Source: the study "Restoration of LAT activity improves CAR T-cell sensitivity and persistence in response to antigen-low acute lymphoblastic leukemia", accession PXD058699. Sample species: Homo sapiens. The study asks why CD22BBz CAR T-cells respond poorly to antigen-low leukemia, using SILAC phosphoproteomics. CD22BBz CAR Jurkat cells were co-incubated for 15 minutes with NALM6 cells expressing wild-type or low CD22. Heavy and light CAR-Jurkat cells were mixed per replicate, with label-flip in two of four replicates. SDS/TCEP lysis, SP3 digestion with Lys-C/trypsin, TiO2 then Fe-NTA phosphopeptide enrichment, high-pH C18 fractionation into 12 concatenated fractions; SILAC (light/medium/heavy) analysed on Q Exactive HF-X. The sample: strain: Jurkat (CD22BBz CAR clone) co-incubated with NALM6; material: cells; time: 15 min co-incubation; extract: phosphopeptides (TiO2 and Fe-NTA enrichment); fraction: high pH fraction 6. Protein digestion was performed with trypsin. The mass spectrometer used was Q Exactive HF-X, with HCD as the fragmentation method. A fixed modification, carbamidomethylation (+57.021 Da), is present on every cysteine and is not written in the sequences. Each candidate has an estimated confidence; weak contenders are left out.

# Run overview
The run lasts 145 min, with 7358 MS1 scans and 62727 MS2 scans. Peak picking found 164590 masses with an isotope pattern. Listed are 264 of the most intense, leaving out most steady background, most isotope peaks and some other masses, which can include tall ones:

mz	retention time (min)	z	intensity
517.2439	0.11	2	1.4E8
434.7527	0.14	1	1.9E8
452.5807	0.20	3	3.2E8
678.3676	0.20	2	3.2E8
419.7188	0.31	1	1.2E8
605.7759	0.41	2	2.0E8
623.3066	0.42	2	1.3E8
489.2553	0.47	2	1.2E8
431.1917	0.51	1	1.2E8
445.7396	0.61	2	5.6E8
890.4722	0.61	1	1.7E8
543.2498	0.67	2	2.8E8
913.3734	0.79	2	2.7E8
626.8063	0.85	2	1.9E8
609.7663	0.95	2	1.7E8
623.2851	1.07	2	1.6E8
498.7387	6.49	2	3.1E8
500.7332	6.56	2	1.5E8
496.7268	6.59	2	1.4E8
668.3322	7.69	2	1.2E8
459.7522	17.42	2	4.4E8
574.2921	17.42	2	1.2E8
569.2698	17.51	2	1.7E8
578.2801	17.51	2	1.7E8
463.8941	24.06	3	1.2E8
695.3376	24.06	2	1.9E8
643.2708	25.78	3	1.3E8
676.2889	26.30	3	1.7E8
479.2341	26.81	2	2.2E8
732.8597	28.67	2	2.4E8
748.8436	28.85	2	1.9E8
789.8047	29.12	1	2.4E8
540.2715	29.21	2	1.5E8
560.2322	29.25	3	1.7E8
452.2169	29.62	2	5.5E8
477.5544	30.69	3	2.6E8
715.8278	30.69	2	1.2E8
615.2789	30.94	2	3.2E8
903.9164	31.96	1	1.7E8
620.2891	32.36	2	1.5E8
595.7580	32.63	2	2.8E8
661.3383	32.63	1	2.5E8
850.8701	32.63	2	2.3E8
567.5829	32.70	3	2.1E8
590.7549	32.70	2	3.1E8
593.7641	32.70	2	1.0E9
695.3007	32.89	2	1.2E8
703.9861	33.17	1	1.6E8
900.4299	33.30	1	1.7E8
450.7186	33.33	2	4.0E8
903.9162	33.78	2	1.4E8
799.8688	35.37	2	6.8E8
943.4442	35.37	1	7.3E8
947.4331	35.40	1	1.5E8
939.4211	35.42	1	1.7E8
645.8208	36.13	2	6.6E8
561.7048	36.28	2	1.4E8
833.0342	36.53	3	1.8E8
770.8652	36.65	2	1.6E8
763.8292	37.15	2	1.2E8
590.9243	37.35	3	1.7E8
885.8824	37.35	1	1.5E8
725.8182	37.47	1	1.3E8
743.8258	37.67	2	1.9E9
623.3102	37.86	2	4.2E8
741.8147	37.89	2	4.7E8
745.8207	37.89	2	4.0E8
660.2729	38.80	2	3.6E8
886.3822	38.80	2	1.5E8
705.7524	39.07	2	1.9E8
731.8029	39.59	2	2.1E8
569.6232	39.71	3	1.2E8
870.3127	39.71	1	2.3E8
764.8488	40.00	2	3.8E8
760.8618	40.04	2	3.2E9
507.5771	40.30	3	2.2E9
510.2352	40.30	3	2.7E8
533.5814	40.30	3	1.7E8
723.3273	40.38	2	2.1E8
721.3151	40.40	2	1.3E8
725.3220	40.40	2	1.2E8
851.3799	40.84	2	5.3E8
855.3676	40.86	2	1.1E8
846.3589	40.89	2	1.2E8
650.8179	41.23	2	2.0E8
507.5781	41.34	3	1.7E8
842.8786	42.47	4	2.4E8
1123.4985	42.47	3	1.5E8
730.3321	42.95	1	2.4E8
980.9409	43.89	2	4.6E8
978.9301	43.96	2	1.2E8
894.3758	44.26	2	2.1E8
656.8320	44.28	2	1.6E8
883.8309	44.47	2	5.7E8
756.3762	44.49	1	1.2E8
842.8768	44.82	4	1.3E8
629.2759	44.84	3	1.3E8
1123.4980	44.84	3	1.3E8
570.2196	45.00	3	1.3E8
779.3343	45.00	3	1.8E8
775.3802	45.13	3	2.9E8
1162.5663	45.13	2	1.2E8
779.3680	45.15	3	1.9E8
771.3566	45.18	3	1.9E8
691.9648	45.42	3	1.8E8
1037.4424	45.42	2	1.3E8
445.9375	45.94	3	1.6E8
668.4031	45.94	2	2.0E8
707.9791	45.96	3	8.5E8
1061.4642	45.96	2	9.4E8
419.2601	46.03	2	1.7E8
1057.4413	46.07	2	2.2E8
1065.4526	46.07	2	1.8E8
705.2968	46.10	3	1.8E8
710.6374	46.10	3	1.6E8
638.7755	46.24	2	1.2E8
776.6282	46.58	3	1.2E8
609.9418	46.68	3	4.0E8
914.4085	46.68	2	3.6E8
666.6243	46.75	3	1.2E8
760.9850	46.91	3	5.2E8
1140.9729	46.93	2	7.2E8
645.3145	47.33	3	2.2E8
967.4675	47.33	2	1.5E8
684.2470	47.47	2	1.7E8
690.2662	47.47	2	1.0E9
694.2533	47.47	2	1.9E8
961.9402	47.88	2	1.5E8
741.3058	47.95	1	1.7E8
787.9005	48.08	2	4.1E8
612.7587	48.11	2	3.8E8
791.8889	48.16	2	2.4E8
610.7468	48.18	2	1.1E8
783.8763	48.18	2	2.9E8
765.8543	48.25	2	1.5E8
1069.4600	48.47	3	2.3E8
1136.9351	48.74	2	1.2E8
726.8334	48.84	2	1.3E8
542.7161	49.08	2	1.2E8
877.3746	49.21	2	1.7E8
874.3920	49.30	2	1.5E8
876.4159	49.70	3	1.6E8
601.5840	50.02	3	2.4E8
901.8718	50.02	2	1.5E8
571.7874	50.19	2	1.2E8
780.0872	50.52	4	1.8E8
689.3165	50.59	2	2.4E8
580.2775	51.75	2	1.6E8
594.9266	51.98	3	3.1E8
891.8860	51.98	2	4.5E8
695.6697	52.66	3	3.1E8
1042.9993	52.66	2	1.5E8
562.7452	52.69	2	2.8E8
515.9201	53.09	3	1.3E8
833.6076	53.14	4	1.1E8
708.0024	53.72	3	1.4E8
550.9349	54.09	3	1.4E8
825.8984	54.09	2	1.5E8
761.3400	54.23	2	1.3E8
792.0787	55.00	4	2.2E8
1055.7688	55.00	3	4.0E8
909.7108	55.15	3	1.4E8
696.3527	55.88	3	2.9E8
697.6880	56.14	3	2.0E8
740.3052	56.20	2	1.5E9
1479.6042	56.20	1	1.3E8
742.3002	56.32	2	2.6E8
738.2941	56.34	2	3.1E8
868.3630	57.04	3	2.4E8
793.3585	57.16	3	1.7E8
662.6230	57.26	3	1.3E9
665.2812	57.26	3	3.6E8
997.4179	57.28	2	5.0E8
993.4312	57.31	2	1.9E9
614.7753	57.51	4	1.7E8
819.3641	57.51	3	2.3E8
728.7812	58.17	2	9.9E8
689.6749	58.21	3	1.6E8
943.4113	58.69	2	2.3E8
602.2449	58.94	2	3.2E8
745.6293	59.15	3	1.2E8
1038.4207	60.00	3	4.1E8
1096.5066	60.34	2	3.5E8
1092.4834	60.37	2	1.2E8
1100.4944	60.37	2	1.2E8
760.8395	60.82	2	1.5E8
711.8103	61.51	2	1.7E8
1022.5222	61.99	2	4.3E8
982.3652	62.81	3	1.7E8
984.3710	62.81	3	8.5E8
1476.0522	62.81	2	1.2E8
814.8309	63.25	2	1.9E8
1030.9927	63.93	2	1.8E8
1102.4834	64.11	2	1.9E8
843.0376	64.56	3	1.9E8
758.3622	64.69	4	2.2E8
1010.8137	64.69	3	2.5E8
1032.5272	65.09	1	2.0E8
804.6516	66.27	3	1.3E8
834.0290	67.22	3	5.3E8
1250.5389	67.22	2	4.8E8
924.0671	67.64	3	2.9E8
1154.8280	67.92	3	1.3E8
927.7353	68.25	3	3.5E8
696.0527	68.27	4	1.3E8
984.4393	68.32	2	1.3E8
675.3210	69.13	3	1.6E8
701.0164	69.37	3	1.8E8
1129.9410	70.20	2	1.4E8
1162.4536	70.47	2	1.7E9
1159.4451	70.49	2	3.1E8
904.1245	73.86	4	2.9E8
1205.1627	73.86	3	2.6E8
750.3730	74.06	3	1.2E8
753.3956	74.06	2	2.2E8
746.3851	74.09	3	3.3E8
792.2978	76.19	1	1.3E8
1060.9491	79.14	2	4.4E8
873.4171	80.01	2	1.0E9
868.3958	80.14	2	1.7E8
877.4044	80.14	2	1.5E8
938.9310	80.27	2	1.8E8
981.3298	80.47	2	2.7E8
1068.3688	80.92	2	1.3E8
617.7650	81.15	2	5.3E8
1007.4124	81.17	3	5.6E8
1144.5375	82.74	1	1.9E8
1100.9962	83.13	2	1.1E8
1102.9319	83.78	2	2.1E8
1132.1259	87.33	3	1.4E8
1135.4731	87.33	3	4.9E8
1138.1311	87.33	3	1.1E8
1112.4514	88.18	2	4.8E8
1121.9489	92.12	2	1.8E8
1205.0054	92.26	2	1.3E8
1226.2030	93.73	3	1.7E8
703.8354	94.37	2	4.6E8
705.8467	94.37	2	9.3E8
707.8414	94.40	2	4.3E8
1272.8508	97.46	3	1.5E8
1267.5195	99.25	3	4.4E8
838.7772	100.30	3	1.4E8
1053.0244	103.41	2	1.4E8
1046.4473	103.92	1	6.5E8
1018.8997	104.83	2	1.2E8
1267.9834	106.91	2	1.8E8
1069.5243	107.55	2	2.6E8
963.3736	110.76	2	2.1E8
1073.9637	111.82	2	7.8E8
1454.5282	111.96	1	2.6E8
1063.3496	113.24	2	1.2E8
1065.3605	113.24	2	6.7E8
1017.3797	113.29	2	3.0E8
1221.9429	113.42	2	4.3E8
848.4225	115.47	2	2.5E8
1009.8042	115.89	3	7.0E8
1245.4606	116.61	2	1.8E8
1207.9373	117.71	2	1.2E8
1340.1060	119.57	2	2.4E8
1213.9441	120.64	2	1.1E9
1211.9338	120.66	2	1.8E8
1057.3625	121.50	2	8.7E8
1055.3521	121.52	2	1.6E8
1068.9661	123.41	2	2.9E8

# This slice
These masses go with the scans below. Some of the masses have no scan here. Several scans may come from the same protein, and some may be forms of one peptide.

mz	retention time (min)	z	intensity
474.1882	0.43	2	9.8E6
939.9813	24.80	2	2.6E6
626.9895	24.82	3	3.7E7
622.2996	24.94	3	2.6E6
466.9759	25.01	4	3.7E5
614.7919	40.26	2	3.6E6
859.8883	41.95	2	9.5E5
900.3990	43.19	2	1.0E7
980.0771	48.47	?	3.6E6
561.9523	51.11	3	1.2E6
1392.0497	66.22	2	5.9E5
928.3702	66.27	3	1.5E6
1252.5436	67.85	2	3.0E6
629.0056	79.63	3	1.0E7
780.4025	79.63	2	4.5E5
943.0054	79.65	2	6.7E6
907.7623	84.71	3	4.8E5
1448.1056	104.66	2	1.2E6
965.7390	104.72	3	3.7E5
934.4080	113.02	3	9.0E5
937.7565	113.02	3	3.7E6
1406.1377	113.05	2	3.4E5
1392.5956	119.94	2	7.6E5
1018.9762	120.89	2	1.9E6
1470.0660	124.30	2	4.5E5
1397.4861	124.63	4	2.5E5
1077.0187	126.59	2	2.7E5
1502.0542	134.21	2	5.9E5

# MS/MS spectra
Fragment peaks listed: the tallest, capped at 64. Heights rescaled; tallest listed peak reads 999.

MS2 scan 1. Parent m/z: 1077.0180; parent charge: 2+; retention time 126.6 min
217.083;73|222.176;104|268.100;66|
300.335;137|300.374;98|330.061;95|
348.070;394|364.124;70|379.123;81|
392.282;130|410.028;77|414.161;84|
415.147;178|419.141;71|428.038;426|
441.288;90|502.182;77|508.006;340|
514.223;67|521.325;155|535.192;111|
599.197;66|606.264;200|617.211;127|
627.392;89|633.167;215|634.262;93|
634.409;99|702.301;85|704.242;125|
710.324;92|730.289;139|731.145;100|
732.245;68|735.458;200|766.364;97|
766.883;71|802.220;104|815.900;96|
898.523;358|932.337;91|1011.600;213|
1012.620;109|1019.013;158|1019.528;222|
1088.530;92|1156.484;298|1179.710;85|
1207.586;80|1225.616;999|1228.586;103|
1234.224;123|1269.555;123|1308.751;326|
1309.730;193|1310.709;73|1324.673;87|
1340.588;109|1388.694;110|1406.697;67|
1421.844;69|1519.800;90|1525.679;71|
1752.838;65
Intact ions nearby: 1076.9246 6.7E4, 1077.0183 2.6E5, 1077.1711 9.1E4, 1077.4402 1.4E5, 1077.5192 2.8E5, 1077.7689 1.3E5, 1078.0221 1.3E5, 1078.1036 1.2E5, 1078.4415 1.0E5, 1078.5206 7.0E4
Annotation: y2 +AK[Label:2H(4)] (222.176); y4 +AV (392.282); y5 +E (521.325); y6 +I (634.409); y7 +T (735.458); y8 +Y (898.523); y9 +I (1011.600); y13 (1519.800); y12-H2O (1388.694); b4-H2O (414.161); b4-NH3 (415.147); b5-NH3 (502.182); b6-NH3 (617.211); b7-NH3 (730.289); int. SESD (419.141)
Top candidate: QSSESDIES[Phospho]VIYTIEAVAK[Label:2H(4)]
Estimated confidence: 0.99
Source protein: HMG box transcription factor BBX (BBX, Q8WY36)

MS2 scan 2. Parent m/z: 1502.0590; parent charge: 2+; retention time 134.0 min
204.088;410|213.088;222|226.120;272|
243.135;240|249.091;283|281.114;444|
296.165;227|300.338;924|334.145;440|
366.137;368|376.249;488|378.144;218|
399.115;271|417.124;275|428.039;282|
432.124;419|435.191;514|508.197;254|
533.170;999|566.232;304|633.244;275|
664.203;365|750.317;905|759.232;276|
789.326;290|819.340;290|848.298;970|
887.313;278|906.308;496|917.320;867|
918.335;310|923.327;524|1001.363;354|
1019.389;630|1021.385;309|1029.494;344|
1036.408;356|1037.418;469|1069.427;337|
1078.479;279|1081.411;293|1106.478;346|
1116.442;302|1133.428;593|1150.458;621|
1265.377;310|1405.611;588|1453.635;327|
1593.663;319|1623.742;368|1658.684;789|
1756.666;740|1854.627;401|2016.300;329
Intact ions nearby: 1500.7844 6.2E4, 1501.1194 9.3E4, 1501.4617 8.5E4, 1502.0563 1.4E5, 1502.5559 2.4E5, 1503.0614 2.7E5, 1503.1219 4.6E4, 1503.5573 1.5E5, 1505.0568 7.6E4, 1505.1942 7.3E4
Annotation: y3 +M[Oxidation]S[Phospho]V (432.124); y4 +T (533.170); y5 +M (664.203); y7 +PS (848.298); y10 +SYS[Phospho] (1265.377); b4 (417.124); b9 (923.327); b10 +L (1036.408); b11 +N (1150.458); y3-H3PO4 (334.145); y4-H3PO4 (435.191); y5-H3PO4 (566.232); y7-H3PO4 (750.317); y8-H3PO4 (917.320); b4-H2O (399.115); b8-NH3 (759.232); b9-NH3 (906.308); b10-NH3 (1019.389); b11-NH3 (1133.428); int. TM[Oxidation] (249.091)
Top candidate: DDGEMGGNFLNPFQSESYS[Phospho]PSMTM[Oxidation]S[Phospho]V
Estimated confidence: 0.85
Source protein: Single-stranded DNA-binding protein 2 (SSBP2, P81877)

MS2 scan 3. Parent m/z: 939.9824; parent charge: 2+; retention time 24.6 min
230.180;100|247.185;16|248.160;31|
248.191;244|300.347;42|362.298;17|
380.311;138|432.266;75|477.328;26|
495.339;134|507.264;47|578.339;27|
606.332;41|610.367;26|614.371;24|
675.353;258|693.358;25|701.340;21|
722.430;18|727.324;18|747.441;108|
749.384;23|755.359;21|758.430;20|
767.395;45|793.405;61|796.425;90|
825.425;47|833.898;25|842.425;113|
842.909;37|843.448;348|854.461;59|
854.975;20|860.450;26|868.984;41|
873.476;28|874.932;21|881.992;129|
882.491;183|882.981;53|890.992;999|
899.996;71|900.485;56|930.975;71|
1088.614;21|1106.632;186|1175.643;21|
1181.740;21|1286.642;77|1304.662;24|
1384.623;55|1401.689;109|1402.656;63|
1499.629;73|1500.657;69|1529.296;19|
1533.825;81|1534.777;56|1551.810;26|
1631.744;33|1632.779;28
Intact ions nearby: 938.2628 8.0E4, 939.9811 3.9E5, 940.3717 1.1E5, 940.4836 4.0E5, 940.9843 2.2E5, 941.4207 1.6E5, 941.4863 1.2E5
Annotation: y2 +PK[Label:2H(4)] (248.191); y3 +K[Label:2H(4)] (380.311); y4 +D (495.339); y5 +D (610.367); y11 (1106.632); y15 2+ (796.425); b5 (507.264); b6 +V (606.332); b14 (1384.623); y2-H2O (230.180); y4-H2O (477.328); y11-H2O (1088.614); y12-H3PO4 (1175.643); y15-H3PO4 2+ (747.441); b7-H3PO4 (675.353); b9-H3PO4 (843.448); b14-H3PO4 (1286.642); b15-H3PO4 2+ (701.340); b16-H3PO4 2+ (767.395); a6 (578.339); p-H3PO4 2+ (890.992); p-H2O 2+ (930.975)
Top candidate: TADGR[Label:13C(6)]VS[Phospho]PAGGTLDDK[Label:2H(4)]PK[Label:2H(4)]
Estimated confidence: 0.98
Source protein: HMG box transcription factor BBX (BBX, Q8WY36)

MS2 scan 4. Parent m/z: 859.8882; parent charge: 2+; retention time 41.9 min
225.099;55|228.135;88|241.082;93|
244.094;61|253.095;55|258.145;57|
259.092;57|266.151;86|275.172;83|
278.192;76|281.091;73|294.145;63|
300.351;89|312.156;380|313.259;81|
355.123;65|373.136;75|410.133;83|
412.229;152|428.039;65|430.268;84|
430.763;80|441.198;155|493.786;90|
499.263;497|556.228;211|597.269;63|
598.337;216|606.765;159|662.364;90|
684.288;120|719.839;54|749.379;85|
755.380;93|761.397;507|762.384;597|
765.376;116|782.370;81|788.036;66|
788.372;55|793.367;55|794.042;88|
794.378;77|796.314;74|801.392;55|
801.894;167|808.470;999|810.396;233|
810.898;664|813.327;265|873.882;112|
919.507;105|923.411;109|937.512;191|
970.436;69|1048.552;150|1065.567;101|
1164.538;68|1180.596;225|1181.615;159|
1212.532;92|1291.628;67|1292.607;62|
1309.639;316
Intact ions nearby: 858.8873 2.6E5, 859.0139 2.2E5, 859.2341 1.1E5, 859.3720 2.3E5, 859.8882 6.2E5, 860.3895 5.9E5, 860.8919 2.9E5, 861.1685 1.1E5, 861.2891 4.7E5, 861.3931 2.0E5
Annotation: y2 +QK (275.172); y3 +H (412.229); y4 +S (499.263); y5 +V (598.337); y7 +PI (808.470); y8 +E (937.512); y9 +Q (1065.567); y10 +D (1180.596); y11 +E (1309.639); y12 2+ +E (719.839); b2 +S[Phospho]L (281.091); b3 +E (410.133); y2-NH3 (258.145); y8-H2O (919.507); y9-NH3 (1048.552); y11-H2O (1291.628); y11-NH3 (1292.607); b3-H3PO4 (312.156); b4-H3PO4 (441.198); b5-H3PO4 (556.228); b6-H3PO4 (684.288); b7-H3PO4 (813.327); a2 (253.095); p-H3PO4 2+ (810.898); int. SH (225.099); int. EE-H2O (241.082); int. DQ (244.094); int. EE (259.092); int. EDQ-H2O (355.123); int. EDQ (373.136); int. PIVSHQ (662.364)
Top candidate: S[Phospho]LEEDQEPIVSHQK
Estimated confidence: 0.99
Source protein: Elongin-A (ELOA, Q14241)

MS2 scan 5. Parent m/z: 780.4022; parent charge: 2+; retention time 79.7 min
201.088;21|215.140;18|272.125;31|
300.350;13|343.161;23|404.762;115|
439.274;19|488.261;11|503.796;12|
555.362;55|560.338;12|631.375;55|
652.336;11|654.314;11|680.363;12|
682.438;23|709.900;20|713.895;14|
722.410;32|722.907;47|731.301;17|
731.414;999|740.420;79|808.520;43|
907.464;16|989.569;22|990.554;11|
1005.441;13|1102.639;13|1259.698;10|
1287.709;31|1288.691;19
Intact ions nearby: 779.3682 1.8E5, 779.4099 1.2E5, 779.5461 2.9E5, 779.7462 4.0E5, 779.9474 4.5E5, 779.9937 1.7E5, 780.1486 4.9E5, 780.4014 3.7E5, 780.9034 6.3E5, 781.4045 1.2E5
Annotation: y5 (555.362); y7 +PR (808.520); y7 2+ (404.762); y8 2+ +S[Phospho] (488.261); y11 +ALE (1288.691); y12 2+ +A (680.363); b2 +AE (201.088); b3 +A (272.125); b4 +A (343.161); b9 (1005.441); y8-H3PO4 2+ (439.274); y9-H3PO4 2+ (503.796); y10-H3PO4 2+ (560.338); y12-H3PO4 2+ (631.375); b7-H3PO4 (654.314); b9-H3PO4 (907.464); b13-H3PO4 (1287.709); p-H3PO4 2+ (731.414)
Top candidate: AEAALES[Phospho]PRPALVR
Estimated confidence: 0.99
Source protein: Na(+)/H(+) exchange regulatory cofactor NHE-RF1 (NHERF1, O14745)

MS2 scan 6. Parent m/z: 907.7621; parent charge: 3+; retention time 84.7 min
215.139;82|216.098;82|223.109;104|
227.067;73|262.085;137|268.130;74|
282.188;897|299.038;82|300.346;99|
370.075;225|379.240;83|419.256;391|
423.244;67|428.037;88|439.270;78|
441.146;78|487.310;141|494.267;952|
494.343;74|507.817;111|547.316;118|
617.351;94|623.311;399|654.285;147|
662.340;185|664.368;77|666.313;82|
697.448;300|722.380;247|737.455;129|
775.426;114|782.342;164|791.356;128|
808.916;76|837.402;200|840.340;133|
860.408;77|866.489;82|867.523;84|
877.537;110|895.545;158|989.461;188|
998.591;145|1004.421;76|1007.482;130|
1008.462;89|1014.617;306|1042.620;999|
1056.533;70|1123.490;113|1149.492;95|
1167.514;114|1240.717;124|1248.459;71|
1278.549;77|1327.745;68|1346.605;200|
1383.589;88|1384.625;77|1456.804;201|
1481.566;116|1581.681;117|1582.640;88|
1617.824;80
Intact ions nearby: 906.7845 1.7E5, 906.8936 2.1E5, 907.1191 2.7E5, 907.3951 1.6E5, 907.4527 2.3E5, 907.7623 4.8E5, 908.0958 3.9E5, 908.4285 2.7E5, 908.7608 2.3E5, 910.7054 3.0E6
Annotation: y2 +TR[Label:13C(6)] (282.188); y4 +PD (494.267); y5 +E (623.311); y6 +V (722.380); y7 +D (837.402); y8 +S[Phospho] (1004.421); y12 (1481.566); y14 2+ +PT (840.340); b5 (487.310); b7 +PL (697.448); b9 +PT (895.545); b10 +F (1042.620); b12 +PT (1240.717); b13 +S (1327.745); b13 2+ (664.368); b14 +E (1456.804); b15 2+ +C (808.916); y9-H3PO4 (1007.482); y10-H3PO4 (1167.514); y10-NH3 (1248.459); y12-H3PO4 (1383.589); y14-H3PO4 (1581.681); y14-H3PO4 2+ (791.356); b9-H2O (877.537); b9-H2O 2+ (439.270); a10 (1014.617); int. CT (262.085)
Top candidate: LGPGR[Label:13C(6)]PLPTFPTSECTS[Phospho]DVEPDTR[Label:13C(6)]
Estimated confidence: 0.85
Alternative assignments: LGPGR[Label:13C(6)]PLPTFPTSECT[Phospho]SDVEPDTR[Label:13C(6)] (0.10)
Too few site-determining ions to place the modification firmly.
Source protein: ATP-dependent RNA helicase DDX54 (DDX54, Q8TDD1)

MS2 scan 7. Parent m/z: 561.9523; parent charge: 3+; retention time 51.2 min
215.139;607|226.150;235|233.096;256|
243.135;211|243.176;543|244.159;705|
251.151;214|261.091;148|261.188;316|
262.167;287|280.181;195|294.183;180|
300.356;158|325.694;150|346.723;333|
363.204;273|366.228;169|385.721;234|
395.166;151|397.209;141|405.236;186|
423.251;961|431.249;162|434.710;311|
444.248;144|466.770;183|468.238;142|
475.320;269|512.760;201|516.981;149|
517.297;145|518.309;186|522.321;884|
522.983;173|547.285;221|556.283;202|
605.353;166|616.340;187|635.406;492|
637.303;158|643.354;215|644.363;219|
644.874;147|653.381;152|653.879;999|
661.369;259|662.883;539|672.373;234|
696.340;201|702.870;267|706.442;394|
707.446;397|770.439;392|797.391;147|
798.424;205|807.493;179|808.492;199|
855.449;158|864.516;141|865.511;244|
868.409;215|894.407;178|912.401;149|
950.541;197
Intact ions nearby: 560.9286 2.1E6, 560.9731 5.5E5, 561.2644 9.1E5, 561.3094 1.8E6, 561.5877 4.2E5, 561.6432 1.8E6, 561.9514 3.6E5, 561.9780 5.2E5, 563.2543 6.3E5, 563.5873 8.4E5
Annotation: y4 (475.320); y7 +PES[Phospho] (868.409); y7 2+ (434.710); b2 +EL (243.135); y7-H3PO4 (770.439); y7-H3PO4 2+ (385.721); y12-H3PO4 2+ (672.373); b6-H2O (661.369); b7-H2O (798.424); b9-H2O 2+ (512.760); a2 (215.139); p-NH3 3+ (556.283)
Top candidate: ELLHSVHPES[Phospho]PNLK[Label:2H(4)]
Estimated confidence: 0.40
Source protein: Phosphatidylinositol-3,5-bisphosphate 3-phosphatase MTMR6 (MTMR6, Q9Y217), if the peptide is right

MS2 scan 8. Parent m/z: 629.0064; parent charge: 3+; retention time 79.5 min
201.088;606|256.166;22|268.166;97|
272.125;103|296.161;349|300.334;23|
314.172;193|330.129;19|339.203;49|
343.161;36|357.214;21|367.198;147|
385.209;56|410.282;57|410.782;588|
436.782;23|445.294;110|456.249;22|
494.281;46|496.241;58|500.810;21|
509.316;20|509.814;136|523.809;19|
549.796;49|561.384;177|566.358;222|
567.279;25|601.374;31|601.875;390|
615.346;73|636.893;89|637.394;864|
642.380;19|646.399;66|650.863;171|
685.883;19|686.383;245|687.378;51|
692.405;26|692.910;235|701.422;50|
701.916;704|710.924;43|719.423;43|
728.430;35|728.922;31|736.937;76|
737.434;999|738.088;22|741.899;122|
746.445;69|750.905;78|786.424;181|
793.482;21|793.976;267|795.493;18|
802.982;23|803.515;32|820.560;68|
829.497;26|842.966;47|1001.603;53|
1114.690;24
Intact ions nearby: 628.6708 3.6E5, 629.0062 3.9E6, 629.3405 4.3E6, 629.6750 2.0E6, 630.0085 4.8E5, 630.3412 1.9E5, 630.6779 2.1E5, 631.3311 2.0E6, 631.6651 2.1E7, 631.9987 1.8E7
Annotation: y5 (561.384); y7 +PR[Label:13C(6)] (820.560); y7 2+ (410.782); y8 2+ +S[Phospho] (494.281); y10 2+ +LE (615.346); y11 2+ +A (650.863); y12 2+ +A (686.383); y13 2+ +E (750.905); y14 2+ +A (786.424); y15 2+ +L (842.966); b2 +EA (201.088); b3 +L (314.172); b4 +A (385.209); y8-H3PO4 2+ (445.294); y9-H3PO4 2+ (509.814); y9-H2O 2+ (549.796); y10-H3PO4 2+ (566.358); y11-H3PO4 2+ (601.875); y12-H3PO4 2+ (637.394); y13-H3PO4 2+ (701.916); y13-H2O 2+ (741.899); y14-H3PO4 2+ (737.434); y15-H3PO4 2+ (793.976); y16-H3PO4 2+ (829.497); b3-H2O (296.161); b4-H2O (367.198); b5-H2O (496.241); b6-H2O (567.279); a4 (357.214); int. ALA (256.166); int. AEA (272.125); int. AEAA (343.161)
Top candidate: EALAEAALES[Phospho]PR[Label:13C(6)]PALVR[Label:13C(6)]
Estimated confidence: 0.99
Source protein: Na(+)/H(+) exchange regulatory cofactor NHE-RF1 (NHERF1, O14745)

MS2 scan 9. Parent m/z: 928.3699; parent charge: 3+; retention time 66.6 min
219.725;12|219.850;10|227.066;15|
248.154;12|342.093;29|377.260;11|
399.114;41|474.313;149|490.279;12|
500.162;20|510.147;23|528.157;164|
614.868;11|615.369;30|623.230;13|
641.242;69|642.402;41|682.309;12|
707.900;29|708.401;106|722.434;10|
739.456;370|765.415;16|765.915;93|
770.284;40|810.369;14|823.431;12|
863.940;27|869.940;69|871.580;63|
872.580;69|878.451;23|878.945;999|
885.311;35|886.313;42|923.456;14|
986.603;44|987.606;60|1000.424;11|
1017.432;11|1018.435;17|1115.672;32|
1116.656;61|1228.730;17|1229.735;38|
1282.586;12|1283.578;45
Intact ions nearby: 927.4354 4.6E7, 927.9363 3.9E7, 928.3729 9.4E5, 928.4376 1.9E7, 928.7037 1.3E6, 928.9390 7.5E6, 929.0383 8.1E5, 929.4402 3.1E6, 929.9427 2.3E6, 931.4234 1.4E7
Annotation: y6 (682.309); y7 +Q (810.369); y8 +I (923.456)
Top candidate: GAAS[Phospho]QAR[Label:13C(6)]GSDS[Phospho]EDGEFEIQAEDDAR[Label:13C(6)]
Estimated confidence: 0.25
Alternative assignments: GAAS[Phospho]QAR[Label:13C(6)]GS[Phospho]DSEDGEFEIQAEDDAR[Label:13C(6)] (0.25); GAASQAR[Label:13C(6)]GS[Phospho]DS[Phospho]EDGEFEIQAEDDAR[Label:13C(6)] (0.10)
Too few site-determining ions to place the modification firmly.
Source protein: ATP-dependent RNA helicase DDX54 (DDX54, Q8TDD1), if the peptide is right

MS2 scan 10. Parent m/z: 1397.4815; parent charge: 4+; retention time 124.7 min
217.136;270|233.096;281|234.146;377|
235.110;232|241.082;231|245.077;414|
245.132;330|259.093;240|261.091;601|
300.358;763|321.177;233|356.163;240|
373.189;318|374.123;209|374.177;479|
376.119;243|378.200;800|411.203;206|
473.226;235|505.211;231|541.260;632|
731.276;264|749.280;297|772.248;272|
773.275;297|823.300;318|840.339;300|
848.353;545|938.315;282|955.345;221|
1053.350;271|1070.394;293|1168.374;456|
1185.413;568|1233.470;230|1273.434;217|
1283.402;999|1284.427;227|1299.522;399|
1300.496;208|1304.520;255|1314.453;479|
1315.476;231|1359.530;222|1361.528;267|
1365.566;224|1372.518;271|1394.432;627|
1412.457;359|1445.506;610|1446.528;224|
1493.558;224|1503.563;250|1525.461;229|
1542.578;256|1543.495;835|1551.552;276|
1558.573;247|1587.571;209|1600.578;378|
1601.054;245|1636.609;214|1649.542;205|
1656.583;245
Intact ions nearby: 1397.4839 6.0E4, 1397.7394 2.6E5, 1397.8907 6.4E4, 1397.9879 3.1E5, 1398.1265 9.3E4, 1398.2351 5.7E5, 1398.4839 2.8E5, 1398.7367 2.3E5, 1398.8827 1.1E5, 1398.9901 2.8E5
Annotation: none made
Top candidate: unassigned

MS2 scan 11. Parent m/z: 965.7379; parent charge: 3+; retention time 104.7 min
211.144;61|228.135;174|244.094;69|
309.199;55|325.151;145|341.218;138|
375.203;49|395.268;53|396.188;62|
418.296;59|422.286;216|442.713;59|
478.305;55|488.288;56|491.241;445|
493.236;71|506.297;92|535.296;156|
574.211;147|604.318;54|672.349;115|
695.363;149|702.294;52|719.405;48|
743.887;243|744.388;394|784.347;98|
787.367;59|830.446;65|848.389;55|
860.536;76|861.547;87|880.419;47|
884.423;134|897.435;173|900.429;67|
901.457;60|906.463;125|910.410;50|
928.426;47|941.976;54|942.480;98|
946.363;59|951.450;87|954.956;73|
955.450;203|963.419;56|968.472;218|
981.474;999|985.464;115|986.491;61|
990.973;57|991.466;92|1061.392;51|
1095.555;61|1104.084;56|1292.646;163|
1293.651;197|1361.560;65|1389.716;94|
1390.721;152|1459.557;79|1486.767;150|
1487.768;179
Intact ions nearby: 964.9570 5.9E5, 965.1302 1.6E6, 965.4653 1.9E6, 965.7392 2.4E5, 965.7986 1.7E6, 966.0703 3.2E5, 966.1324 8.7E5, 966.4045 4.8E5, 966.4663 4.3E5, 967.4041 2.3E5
Annotation: y2 +QR[Label:13C(6)] (309.199); y4 +PE (535.296); y5 +S[Phospho] (702.294); y7 +DE (946.363); y8 +D (1061.392); b2 +VQ (228.135); b3 +L (341.218); y5-H3PO4 (604.318); y7-H3PO4 (848.389); y8-H3PO4 (963.419)
Top candidate: VQLLGADGLEQDVGET[Phospho]EDDES[Phospho]PEQR[Label:13C(6)]
Estimated confidence: 0.90
Source protein: HMG box transcription factor BBX (BBX, Q8WY36)

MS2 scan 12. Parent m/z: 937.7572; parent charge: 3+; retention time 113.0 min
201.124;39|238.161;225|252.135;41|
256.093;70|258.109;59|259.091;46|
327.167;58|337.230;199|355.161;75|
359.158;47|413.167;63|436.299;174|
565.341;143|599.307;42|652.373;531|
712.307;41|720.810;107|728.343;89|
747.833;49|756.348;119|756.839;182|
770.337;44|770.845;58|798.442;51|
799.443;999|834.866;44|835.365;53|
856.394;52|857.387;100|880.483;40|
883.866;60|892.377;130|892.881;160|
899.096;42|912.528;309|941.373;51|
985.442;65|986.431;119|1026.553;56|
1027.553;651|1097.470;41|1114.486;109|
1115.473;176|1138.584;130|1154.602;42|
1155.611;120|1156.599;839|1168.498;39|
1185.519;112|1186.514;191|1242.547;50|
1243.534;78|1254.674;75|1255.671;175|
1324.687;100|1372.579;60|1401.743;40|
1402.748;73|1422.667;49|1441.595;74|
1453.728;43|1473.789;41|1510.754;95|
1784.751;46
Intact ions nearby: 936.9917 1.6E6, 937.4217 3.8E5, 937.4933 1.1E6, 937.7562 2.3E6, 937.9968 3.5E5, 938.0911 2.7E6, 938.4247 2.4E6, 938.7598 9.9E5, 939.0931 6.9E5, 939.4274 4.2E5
Annotation: y2 +GR[Label:13C(6)] (238.161); y3 +V (337.230); y4 +V (436.299); y5 +E (565.341); y6 +S (652.373); y7 +F (799.443); y8 +I (912.528); y9 +D (1027.553); y10 +E (1156.599); y11 +V (1255.671); y12 +S[Phospho] (1422.667); b3 +QPE (355.161); y10-H2O (1138.584); y12-H3PO4 (1324.687); y13-H3PO4 (1453.728); y14-H3PO4 (1510.754); b6-NH3 (728.343); b7-H2O (856.394); b7-NH3 (857.387); b8-H2O (985.442); b8-NH3 (986.431); b9-H2O (1114.486); b9-NH3 (1115.473); b10-H2O (1185.519); b10-NH3 (1186.514); b11-H2O (1242.547); b11-NH3 (1243.534); b12-NH3 (1372.579); b16-H2O 2+ (941.373); a3 (327.167); int. EAG (258.109); int. EE (259.091)
Top candidate: QPEK[Label:2H(4)]EEEEEAGES[Phospho]VEDIFSEVVGR[Label:13C(6)]
Estimated confidence: 0.99
Source protein: ATP-dependent RNA helicase DDX54 (DDX54, Q8TDD1)

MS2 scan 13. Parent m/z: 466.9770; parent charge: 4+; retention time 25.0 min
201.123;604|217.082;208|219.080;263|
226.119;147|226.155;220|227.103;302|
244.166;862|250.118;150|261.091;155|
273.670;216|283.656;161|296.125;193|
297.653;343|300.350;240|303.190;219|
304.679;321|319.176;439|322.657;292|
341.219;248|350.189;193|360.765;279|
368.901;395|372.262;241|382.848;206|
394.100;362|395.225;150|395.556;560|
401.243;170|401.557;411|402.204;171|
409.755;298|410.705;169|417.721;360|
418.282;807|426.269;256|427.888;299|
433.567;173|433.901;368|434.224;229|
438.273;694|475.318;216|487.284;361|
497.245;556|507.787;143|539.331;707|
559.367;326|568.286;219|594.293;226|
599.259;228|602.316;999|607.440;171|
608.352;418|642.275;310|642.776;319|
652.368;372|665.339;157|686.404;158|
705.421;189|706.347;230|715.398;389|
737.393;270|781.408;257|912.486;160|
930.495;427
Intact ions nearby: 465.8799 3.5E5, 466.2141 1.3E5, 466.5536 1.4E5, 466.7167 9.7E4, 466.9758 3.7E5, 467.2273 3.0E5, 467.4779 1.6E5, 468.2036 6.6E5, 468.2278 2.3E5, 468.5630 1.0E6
Annotation: y2 +PK (244.166); y3 +K (372.262); y4 +D (487.284); y5 +D (602.316); y6 +L (715.398); y9 +GGT (930.495); y2-H2O (226.155); y9-H2O (912.486)
Top candidate: TADGRVS[Phospho]PAGGTLDDKPK
Estimated confidence: 0.85
Alternative assignments: T[Phospho]ADGRVSPAGGTLDDKPK (0.05)
Too few site-determining ions to place the modification firmly.
Source protein: HMG box transcription factor BBX (BBX, Q8WY36)

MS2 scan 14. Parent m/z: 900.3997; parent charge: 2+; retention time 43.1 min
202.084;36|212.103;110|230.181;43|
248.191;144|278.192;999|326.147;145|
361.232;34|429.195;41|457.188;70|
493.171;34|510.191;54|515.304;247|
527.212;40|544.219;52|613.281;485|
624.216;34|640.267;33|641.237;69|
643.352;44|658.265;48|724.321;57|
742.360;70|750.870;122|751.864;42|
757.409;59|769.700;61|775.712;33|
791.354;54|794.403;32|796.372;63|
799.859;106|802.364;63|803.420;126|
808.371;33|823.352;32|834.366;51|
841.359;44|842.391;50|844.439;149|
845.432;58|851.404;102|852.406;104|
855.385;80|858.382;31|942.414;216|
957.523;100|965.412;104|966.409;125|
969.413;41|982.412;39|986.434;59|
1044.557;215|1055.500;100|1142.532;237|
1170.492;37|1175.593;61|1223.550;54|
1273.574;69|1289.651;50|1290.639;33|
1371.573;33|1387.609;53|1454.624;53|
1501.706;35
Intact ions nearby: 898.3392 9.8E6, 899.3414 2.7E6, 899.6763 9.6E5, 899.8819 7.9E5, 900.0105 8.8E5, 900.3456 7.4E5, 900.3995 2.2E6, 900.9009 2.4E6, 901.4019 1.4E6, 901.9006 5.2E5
Annotation: y2 +PR[Label:13C(6)] (278.192); y5 +PGT[Phospho] (613.281); y7 +NQ (855.385); y8 +S (942.414); y9 +L (1055.500); y10 +S (1142.532); y11 +M (1273.574); y12 +N (1387.609); y14 2+ +PN (799.859); b2 +NS (202.084); b6 (658.265); b8 +SL (858.382); y3-H3PO4 (361.232); y5-H3PO4 (515.304); y6-NH3 (724.321); y7-H3PO4 (757.409); y8-H3PO4 (844.439); y9-H3PO4 (957.523); y10-H3PO4 (1044.557); y11-H3PO4 (1175.593); y12-H3PO4 (1289.651); y14-H3PO4 2+ (750.870); y14-NH3 2+ (791.354); y15-H2O 2+ (834.366); b5-NH3 (510.191); b6-NH3 (641.237); b8-NH3 (841.359); b11-NH3 (1170.492); p-H3PO4 2+ (851.404); int. PN (212.103); int. PNN (326.147); int. PNNM (457.188); int. PNNMS (544.219)
Top candidate: NSPNNMSLSNQPGT[Phospho]PR[Label:13C(6)]
Estimated confidence: 0.99
Source protein: Single-stranded DNA-binding protein 2 (SSBP2, P81877)

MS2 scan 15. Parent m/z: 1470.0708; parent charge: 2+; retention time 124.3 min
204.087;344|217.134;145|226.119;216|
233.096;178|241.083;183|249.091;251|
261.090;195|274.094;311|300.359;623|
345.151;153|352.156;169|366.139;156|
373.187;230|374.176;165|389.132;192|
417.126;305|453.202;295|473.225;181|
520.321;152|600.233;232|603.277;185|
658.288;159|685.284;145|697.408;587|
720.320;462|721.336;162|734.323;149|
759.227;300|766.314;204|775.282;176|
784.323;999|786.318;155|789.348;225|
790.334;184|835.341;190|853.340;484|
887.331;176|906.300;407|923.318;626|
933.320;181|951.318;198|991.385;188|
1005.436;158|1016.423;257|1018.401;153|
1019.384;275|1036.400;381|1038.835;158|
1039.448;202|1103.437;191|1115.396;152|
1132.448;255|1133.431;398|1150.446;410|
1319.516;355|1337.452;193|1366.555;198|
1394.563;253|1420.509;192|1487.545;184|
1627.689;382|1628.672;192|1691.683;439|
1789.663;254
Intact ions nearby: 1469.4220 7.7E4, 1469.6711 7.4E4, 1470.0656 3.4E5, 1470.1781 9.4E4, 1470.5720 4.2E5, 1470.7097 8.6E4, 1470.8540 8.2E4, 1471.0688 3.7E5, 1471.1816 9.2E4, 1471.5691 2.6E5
Against scan 2, this peptide measures about 63.98 Da lighter. The peaks in common include that scan's b4, b9, b10 and b11. Moved by the same mass: scan 2's y5 to 600.233, y7 to 784.323.
Annotation: y3 +M[Oxidation]SV (352.156); y4 +T (453.202); y5 +M[Oxidation] (600.233); y7 +PS (784.323); y8 +S[Phospho] (951.318); y15 (1789.663); b4 (417.126); b9 (923.318); b10 +L (1036.400); b11 +N (1150.446); b13 +PF (1394.563); y7-CH4SO (720.320); y7-H2O (766.314); y8-H3PO4 (853.340); y8-H2O (933.320); y10-H3PO4 (1103.437); y12-H3PO4 (1319.516); y15-H3PO4 (1691.683); b8-NH3 (759.227); b9-NH3 (906.300); b10-H2O (1018.401); b10-NH3 (1019.384); b11-H2O (1132.448); b11-NH3 (1133.431); a4 (389.132); int. EM-CO (233.096); int. M[Oxidation]T (249.091); int. EM (261.090); int. PFQ (373.187)
Top candidate: DDGEMGGNFLNPFQSESYS[Phospho]PSM[Oxidation]TM[Oxidation]SV
Estimated confidence: 0.90
Source protein: Single-stranded DNA-binding protein 2 (SSBP2, P81877)

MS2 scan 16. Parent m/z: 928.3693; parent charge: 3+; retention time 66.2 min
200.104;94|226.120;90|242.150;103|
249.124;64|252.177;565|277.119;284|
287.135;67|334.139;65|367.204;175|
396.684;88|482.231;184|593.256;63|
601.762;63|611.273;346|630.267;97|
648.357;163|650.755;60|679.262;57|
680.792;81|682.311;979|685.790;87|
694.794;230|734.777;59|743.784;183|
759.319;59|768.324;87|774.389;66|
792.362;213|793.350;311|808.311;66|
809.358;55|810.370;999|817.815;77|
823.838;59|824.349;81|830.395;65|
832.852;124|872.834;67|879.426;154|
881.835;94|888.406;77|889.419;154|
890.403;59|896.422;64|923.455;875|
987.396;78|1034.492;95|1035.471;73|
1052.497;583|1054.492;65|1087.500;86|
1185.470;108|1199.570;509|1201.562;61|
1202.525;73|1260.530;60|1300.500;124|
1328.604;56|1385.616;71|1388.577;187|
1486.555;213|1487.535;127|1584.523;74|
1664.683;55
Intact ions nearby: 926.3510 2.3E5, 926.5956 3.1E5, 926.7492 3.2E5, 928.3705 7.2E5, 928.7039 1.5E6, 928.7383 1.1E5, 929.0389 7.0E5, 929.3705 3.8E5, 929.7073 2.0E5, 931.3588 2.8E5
Annotation: y2 +AR[Label:13C(6)] (252.177); y3 +D (367.204); y4 +D (482.231); y5 +E (611.273); y6 +A (682.311); y7 +Q (810.370); y8 +I (923.455); y9 +E (1052.497); y10 +F (1199.570); y11 +E (1328.604); b3 +GAA (200.104); b4 +S (287.135); b7 +QAR[Label:13C(6)] (648.357); b10 +GS[Phospho]D (987.396); b15 (1584.523); y7-H2O (792.362); y7-NH3 (793.350); y7-H2O 2+ (396.684); y9-H2O (1034.492); y9-NH3 (1035.471); b9-H3PO4 (774.389); b10-H3PO4 (889.419); b12-H3PO4 (1185.470); b13-H3PO4 (1300.500); b13-H3PO4 2+ (650.755); b14-H3PO4 2+ (679.262); b15-H3PO4 (1486.555); b15-H3PO4 2+ (743.784); b17-H3PO4 2+ (881.835); int. IQ (242.150); int. EF-CO (249.124); int. EF (277.119); int. GEF (334.139)
Top candidate: GAASQAR[Label:13C(6)]GS[Phospho]DS[Phospho]EDGEFEIQAEDDAR[Label:13C(6)]
Estimated confidence: 0.95
Source protein: ATP-dependent RNA helicase DDX54 (DDX54, Q8TDD1)

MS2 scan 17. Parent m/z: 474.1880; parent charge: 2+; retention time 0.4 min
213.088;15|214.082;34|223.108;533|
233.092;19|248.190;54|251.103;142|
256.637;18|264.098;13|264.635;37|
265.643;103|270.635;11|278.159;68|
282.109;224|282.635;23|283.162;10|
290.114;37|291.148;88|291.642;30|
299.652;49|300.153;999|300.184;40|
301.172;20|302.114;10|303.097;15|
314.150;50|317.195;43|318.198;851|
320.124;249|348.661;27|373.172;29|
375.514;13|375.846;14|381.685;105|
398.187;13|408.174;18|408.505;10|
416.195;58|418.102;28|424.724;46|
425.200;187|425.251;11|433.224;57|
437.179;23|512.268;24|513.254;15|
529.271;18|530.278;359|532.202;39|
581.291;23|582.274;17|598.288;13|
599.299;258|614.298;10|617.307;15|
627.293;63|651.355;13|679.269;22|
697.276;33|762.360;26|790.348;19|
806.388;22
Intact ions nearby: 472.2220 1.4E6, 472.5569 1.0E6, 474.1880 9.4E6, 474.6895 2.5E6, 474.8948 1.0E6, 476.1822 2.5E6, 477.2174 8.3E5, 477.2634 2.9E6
Annotation: y2 +HR[Label:13C(6)] (318.198); y3 +D (433.224); y4 +P (530.278); y4 2+ (265.643); y5 +S[Phospho] (697.276); b2 +SY (251.103); b3 +S[Phospho] (418.102); y2-NH3 (301.172); y3-NH3 (416.195); y4-H2O (512.268); y4-NH3 (513.254); y4-H2O 2+ (256.637); y5-H3PO4 (599.299); y5-H2O (679.269); y5-H3PO4 2+ (300.153); y6-H3PO4 (762.360); y6-H3PO4 2+ (381.685); b2-H2O (233.092); b3-H3PO4 (320.124); b5-H3PO4 (532.202); a2 (223.108); p-H3PO4 2+ (425.200); int. PD (213.088)
Top candidate: SYS[Phospho]PDHR[Label:13C(6)]
Estimated confidence: 0.90
Source protein: Elongin-A (ELOA, Q14241)

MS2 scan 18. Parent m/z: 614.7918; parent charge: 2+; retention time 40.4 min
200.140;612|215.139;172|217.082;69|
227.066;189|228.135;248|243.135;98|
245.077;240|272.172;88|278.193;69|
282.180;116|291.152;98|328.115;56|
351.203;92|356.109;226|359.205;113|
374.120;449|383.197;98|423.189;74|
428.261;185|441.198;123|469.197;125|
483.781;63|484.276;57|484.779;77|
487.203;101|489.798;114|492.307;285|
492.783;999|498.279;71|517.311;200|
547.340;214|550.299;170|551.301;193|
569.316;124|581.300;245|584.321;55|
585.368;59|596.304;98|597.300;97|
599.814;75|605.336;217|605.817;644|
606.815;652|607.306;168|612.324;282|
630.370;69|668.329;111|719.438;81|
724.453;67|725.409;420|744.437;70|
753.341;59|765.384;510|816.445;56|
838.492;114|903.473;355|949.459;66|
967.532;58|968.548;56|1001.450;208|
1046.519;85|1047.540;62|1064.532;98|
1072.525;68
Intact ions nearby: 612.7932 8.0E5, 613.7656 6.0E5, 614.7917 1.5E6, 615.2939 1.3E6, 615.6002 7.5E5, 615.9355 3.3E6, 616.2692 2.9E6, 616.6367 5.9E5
Annotation: y5 (547.340); y9 (1001.450); b2 +NI (228.135); y6-H3PO4 (630.370); y8-H3PO4 (816.445); y9-H3PO4 (903.473); a2 (200.140)
Top candidate: NISGET[Phospho]PEGIK[Label:2H(4)]
Estimated confidence: 0.65
Alternative assignments: NIS[Phospho]GETPEGIK[Label:2H(4)] (0.10)
Too few site-determining ions to place the modification firmly.
Source protein: HMG box transcription factor BBX (BBX, Q8WY36), if the peptide is right

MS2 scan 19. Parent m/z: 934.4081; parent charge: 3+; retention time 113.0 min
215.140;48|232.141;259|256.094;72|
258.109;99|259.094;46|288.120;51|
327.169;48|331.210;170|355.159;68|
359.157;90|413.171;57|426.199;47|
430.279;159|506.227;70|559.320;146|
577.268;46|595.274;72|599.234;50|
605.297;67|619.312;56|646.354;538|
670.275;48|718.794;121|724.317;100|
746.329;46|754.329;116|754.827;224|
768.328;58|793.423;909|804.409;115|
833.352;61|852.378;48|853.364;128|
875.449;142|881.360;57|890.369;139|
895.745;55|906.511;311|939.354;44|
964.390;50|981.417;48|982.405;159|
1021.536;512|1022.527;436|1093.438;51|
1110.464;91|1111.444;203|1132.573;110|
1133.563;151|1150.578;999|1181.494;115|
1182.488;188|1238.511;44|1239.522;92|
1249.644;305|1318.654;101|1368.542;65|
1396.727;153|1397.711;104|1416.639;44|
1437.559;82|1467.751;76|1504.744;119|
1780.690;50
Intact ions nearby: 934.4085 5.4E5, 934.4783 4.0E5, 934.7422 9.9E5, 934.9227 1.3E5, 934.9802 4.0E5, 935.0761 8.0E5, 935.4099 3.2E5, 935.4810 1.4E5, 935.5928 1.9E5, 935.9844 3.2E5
Annotation: y2 +GR (232.141); y3 +V (331.210); y4 +V (430.279); y5 +E (559.320); y6 +S (646.354); y7 +F (793.423); y8 +I (906.511); y9 +D (1021.536); y10 +E (1150.578); y11 +V (1249.644); y12 +S[Phospho] (1416.639); b3 +QPE (355.159); b15 (1780.690); y10-H2O (1132.573); y14-H3PO4 (1504.744); b5-NH3 (595.274); b6-NH3 (724.317); b7-H2O (852.378); b7-NH3 (853.364); b8-H2O (981.417); b8-NH3 (982.405); b9-H2O (1110.464); b9-NH3 (1111.444); b10-H2O (1181.494); b10-NH3 (1182.488); b11-H2O (1238.511); b12-NH3 (1368.542); b16-H2O 2+ (939.354); a3 (327.169); int. EAG (258.109); int. EE (259.094)
Top candidate: QPEKEEEEEAGES[Phospho]VEDIFSEVVGR
Estimated confidence: 0.99
Source protein: ATP-dependent RNA helicase DDX54 (DDX54, Q8TDD1)
Likely also present: ITGEAFVQFASQELAEK [z=2] - b2 (215.140); b6 (619.312); y7 (804.409); y8 (875.449); y13 (1467.751)

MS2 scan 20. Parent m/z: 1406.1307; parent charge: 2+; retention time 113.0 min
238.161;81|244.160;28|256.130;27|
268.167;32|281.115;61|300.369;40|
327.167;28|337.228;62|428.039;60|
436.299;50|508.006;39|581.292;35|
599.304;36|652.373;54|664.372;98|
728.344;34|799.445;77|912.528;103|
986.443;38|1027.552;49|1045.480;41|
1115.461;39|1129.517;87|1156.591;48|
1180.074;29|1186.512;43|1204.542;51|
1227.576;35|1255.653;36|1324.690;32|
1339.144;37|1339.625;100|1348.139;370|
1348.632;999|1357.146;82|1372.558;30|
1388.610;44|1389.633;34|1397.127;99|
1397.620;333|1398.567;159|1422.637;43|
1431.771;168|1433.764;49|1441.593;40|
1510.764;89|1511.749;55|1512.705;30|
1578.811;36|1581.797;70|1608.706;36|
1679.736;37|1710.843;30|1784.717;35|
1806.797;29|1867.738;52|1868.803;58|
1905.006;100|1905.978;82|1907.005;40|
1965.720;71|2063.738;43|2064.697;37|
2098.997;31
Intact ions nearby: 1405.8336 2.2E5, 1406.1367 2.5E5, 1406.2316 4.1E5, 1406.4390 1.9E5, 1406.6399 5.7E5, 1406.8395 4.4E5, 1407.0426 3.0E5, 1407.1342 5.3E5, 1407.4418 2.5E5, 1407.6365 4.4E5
The same neutral mass as scan 12, in a different charge state and at about the same time. Recurring here: that scan's y4, y6, y7, y8, y9, y10, y11 and y12.
Annotation: y2 +GR[Label:13C(6)] (238.161); y3 +V (337.228); y4 +V (436.299); y6 +SE (652.373); y7 +F (799.445); y8 +I (912.528); y9 +D (1027.552); y10 +E (1156.591); y11 +V (1255.653); y12 +S[Phospho] (1422.637); y14 +GE (1608.706); y15 +A (1679.736); b15 (1784.717); y12-H3PO4 (1324.690); y14-H3PO4 (1510.764); y15-H3PO4 (1581.797); y16-H3PO4 (1710.843); y21-H3PO4 2+ (1180.074); b5-NH3 (599.304); b6-NH3 (728.344); b8-NH3 (986.443); b9-NH3 (1115.461); b10-NH3 (1186.512); b12-NH3 (1372.558); a3 (327.167); p-H3PO4 2+ (1357.146); p-H2O 2+ (1397.127); p-NH3 2+ (1397.620)
Top candidate: QPEK[Label:2H(4)]EEEEEAGES[Phospho]VEDIFSEVVGR[Label:13C(6)]
Estimated confidence: 0.99
Source protein: ATP-dependent RNA helicase DDX54 (DDX54, Q8TDD1)

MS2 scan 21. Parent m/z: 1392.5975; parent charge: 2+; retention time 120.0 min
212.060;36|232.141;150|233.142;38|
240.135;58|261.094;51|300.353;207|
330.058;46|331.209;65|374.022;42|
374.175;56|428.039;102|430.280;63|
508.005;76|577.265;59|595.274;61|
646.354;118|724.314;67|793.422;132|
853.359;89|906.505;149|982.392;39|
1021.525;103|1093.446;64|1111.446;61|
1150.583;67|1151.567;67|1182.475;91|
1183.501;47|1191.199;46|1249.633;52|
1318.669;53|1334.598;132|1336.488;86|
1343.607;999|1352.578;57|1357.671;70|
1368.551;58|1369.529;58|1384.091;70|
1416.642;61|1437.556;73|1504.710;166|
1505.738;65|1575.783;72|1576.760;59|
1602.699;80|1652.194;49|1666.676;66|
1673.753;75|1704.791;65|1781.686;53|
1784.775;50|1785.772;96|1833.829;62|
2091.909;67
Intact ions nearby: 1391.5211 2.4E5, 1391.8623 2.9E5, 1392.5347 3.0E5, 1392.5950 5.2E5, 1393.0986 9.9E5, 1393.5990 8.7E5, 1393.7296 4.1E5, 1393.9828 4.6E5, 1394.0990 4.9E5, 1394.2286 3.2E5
Against scan 19, the neutral mass is about 17.02 Da lighter. Shared peaks include that scan's y4, y6, y7, y8, y9, y10, y11 and y12.
Annotation: y2 +GR (232.141); y3 +V (331.209); y4 +V (430.280); y6 +SE (646.354); y7 +F (793.422); y8 +I (906.505); y9 +D (1021.525); y10 +E (1150.583); y11 +V (1249.633); y12 +S[Phospho] (1416.642); y14 +GE (1602.699); y15 +A (1673.753); b5 (595.274); b6 +E (724.314); b7 +E (853.359); b8 +E (982.392); b9 +E (1111.446); b10 +A (1182.475); b12 +GE (1368.551); y12-H3PO4 (1318.669); y14-H3PO4 (1504.710); y15-H3PO4 (1575.783); y16-H3PO4 (1704.791); y16-H2O (1784.775); y16-NH3 (1785.772); y17-H3PO4 (1833.829); y19-H3PO4 (2091.909); b5-H2O (577.265); b9-H2O (1093.446); b13-H3PO4 (1437.556); p-H3PO4 2+ (1343.607); p-NH3 2+ (1384.091); y2 isotope (233.142)
Top candidate: [Gln->pyro-Glu]-QPEKEEEEEAGES[Phospho]VEDIFSEVVGR
Estimated confidence: 0.99
Source protein: ATP-dependent RNA helicase DDX54 (DDX54, Q8TDD1)

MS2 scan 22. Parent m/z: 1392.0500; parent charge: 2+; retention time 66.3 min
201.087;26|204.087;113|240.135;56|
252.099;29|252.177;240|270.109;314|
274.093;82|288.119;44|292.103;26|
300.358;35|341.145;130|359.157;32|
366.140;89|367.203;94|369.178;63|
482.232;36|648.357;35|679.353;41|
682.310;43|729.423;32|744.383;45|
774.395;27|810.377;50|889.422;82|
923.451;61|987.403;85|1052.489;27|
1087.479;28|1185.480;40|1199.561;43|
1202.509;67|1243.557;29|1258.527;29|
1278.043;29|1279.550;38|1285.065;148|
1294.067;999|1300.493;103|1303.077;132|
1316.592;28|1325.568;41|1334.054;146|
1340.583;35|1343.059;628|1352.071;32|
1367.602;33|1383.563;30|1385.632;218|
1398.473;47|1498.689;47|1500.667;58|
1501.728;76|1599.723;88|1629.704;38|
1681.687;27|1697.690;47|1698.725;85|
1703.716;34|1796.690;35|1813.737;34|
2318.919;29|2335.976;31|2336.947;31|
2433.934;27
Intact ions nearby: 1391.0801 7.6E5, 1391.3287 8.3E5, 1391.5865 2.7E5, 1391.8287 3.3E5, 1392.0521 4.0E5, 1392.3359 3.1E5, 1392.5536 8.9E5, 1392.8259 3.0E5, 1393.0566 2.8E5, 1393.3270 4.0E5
The same neutral mass as scan 16, in a different charge state and at about the same time. Shared peaks include scan 16's y2, y3, y4, y6, y7, y8, y9 and y10.
Annotation: y2 +AR[Label:13C(6)] (252.177); y3 +D (367.203); y4 +D (482.232); y6 +AE (682.310); y7 +Q (810.377); y8 +I (923.451); y9 +E (1052.489); y10 +F (1199.561); y12 +GE (1385.632); y13 +D (1500.667); y14 +E (1629.704); y15 +S[Phospho] (1796.690); b7 (648.357); b10 +GS[Phospho]D (987.403); b13 +S[Phospho]ED (1398.473); y12-H2O (1367.602); y15-H3PO4 (1698.725); y16-H3PO4 (1813.737); b9-H3PO4 (774.395); b10-H3PO4 (889.422); b12-H3PO4 (1185.480); b13-H3PO4 (1300.493); b22-H3PO4 (2318.919); b23-H3PO4 (2433.934); p-H3PO4 2+ (1343.059)
Top candidate: GAASQAR[Label:13C(6)]GS[Phospho]DS[Phospho]EDGEFEIQAEDDAR[Label:13C(6)]
Estimated confidence: 0.85
Alternative assignments: GAAS[Phospho]QAR[Label:13C(6)]GSDS[Phospho]EDGEFEIQAEDDAR[Label:13C(6)] (0.10)
Too few site-determining ions to place the modification firmly.
Source protein: ATP-dependent RNA helicase DDX54 (DDX54, Q8TDD1)

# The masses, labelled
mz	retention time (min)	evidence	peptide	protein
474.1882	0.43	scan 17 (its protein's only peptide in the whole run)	SYS[Phospho]PDHR[Label:13C(6)]	ELOA (rests on one peptide)
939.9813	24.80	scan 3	TADGR[Label:13C(6)]VS[Phospho]PAGGTLDDK[Label:2H(4)]PK[Label:2H(4)]	BBX
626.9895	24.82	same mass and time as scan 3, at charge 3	TADGR[Label:13C(6)]VS[Phospho]PAGGTLDDK[Label:2H(4)]PK[Label:2H(4)]	BBX
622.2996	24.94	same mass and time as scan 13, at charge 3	TADGRVS[Phospho]PAGGTLDDKPK (site uncertain)	BBX
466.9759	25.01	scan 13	TADGRVS[Phospho]PAGGTLDDKPK (site uncertain)	BBX
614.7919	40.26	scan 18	NISGET[Phospho]PEGIK[Label:2H(4)] (uncertain)	BBX, if the peptide is right
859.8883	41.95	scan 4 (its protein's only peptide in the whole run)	S[Phospho]LEEDQEPIVSHQK	ELOA (rests on one peptide)
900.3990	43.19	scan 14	NSPNNMSLSNQPGT[Phospho]PR[Label:13C(6)]	SSBP2
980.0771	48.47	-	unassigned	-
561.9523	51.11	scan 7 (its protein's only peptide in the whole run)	ELLHSVHPES[Phospho]PNLK[Label:2H(4)] (only a guess)	MTMR6, if the peptide is right (rests on one peptide)
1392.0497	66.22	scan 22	GAASQAR[Label:13C(6)]GS[Phospho]DS[Phospho]EDGEFEIQAEDDAR[Label:13C(6)] (site uncertain)	DDX54
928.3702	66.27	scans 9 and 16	GAASQAR[Label:13C(6)]GS[Phospho]DS[Phospho]EDGEFEIQAEDDAR[Label:13C(6)]	DDX54
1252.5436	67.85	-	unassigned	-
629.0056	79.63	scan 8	EALAEAALES[Phospho]PR[Label:13C(6)]PALVR[Label:13C(6)]	NHERF1
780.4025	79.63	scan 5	AEAALES[Phospho]PRPALVR	NHERF1
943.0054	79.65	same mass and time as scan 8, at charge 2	EALAEAALES[Phospho]PR[Label:13C(6)]PALVR[Label:13C(6)]	NHERF1
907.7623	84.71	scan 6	LGPGR[Label:13C(6)]PLPTFPTSECTS[Phospho]DVEPDTR[Label:13C(6)] (site uncertain)	DDX54
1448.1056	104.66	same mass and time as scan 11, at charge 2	VQLLGADGLEQDVGET[Phospho]EDDES[Phospho]PEQR[Label:13C(6)]	BBX
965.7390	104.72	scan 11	VQLLGADGLEQDVGET[Phospho]EDDES[Phospho]PEQR[Label:13C(6)]	BBX
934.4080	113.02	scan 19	QPEKEEEEEAGES[Phospho]VEDIFSEVVGR	DDX54
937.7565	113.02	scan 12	QPEK[Label:2H(4)]EEEEEAGES[Phospho]VEDIFSEVVGR[Label:13C(6)]	DDX54
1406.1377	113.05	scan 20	QPEK[Label:2H(4)]EEEEEAGES[Phospho]VEDIFSEVVGR[Label:13C(6)]	DDX54
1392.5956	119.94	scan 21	[Gln->pyro-Glu]-QPEKEEEEEAGES[Phospho]VEDIFSEVVGR	DDX54
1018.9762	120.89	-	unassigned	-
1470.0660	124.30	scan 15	DDGEMGGNFLNPFQSESYS[Phospho]PSM[Oxidation]TM[Oxidation]SV	SSBP2
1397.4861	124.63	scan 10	unassigned	-
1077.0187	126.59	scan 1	QSSESDIES[Phospho]VIYTIEAVAK[Label:2H(4)]	BBX
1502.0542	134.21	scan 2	DDGEMGGNFLNPFQSESYS[Phospho]PSMTM[Oxidation]S[Phospho]V	SSBP2

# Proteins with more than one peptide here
- Scans 1, 3, 11 and 13: 3 peptides of HMG box transcription factor BBX (BBX, Q8WY36). These scans cover residues 55-79, 477-495 and 838-855 of its 941 residues. Scan 18 may belong here too.
- Scans 2, 14 and 15: 2 peptides of Single-stranded DNA-binding protein 2 (SSBP2, P81877). These scans cover residues 320-361 of its 361 residues.
- Scans 4 and 17: 2 peptides of Elongin-A (ELOA, Q14241). These scans cover residues 123-129 and 196-209 of its 772 residues.
- Scans 5 and 8: 2 peptides of Na(+)/H(+) exchange regulatory cofactor NHE-RF1 (NHERF1, O14745). These scans cover residues 271-287 of its 358 residues.
- Scans 6, 12, 16, 19, 20, 21 and 22: 3 peptides of ATP-dependent RNA helicase DDX54 (DDX54, Q8TDD1). These scans cover residues 31-55, 59-82 and 632-655 of its 881 residues. Scan 9 may belong here too.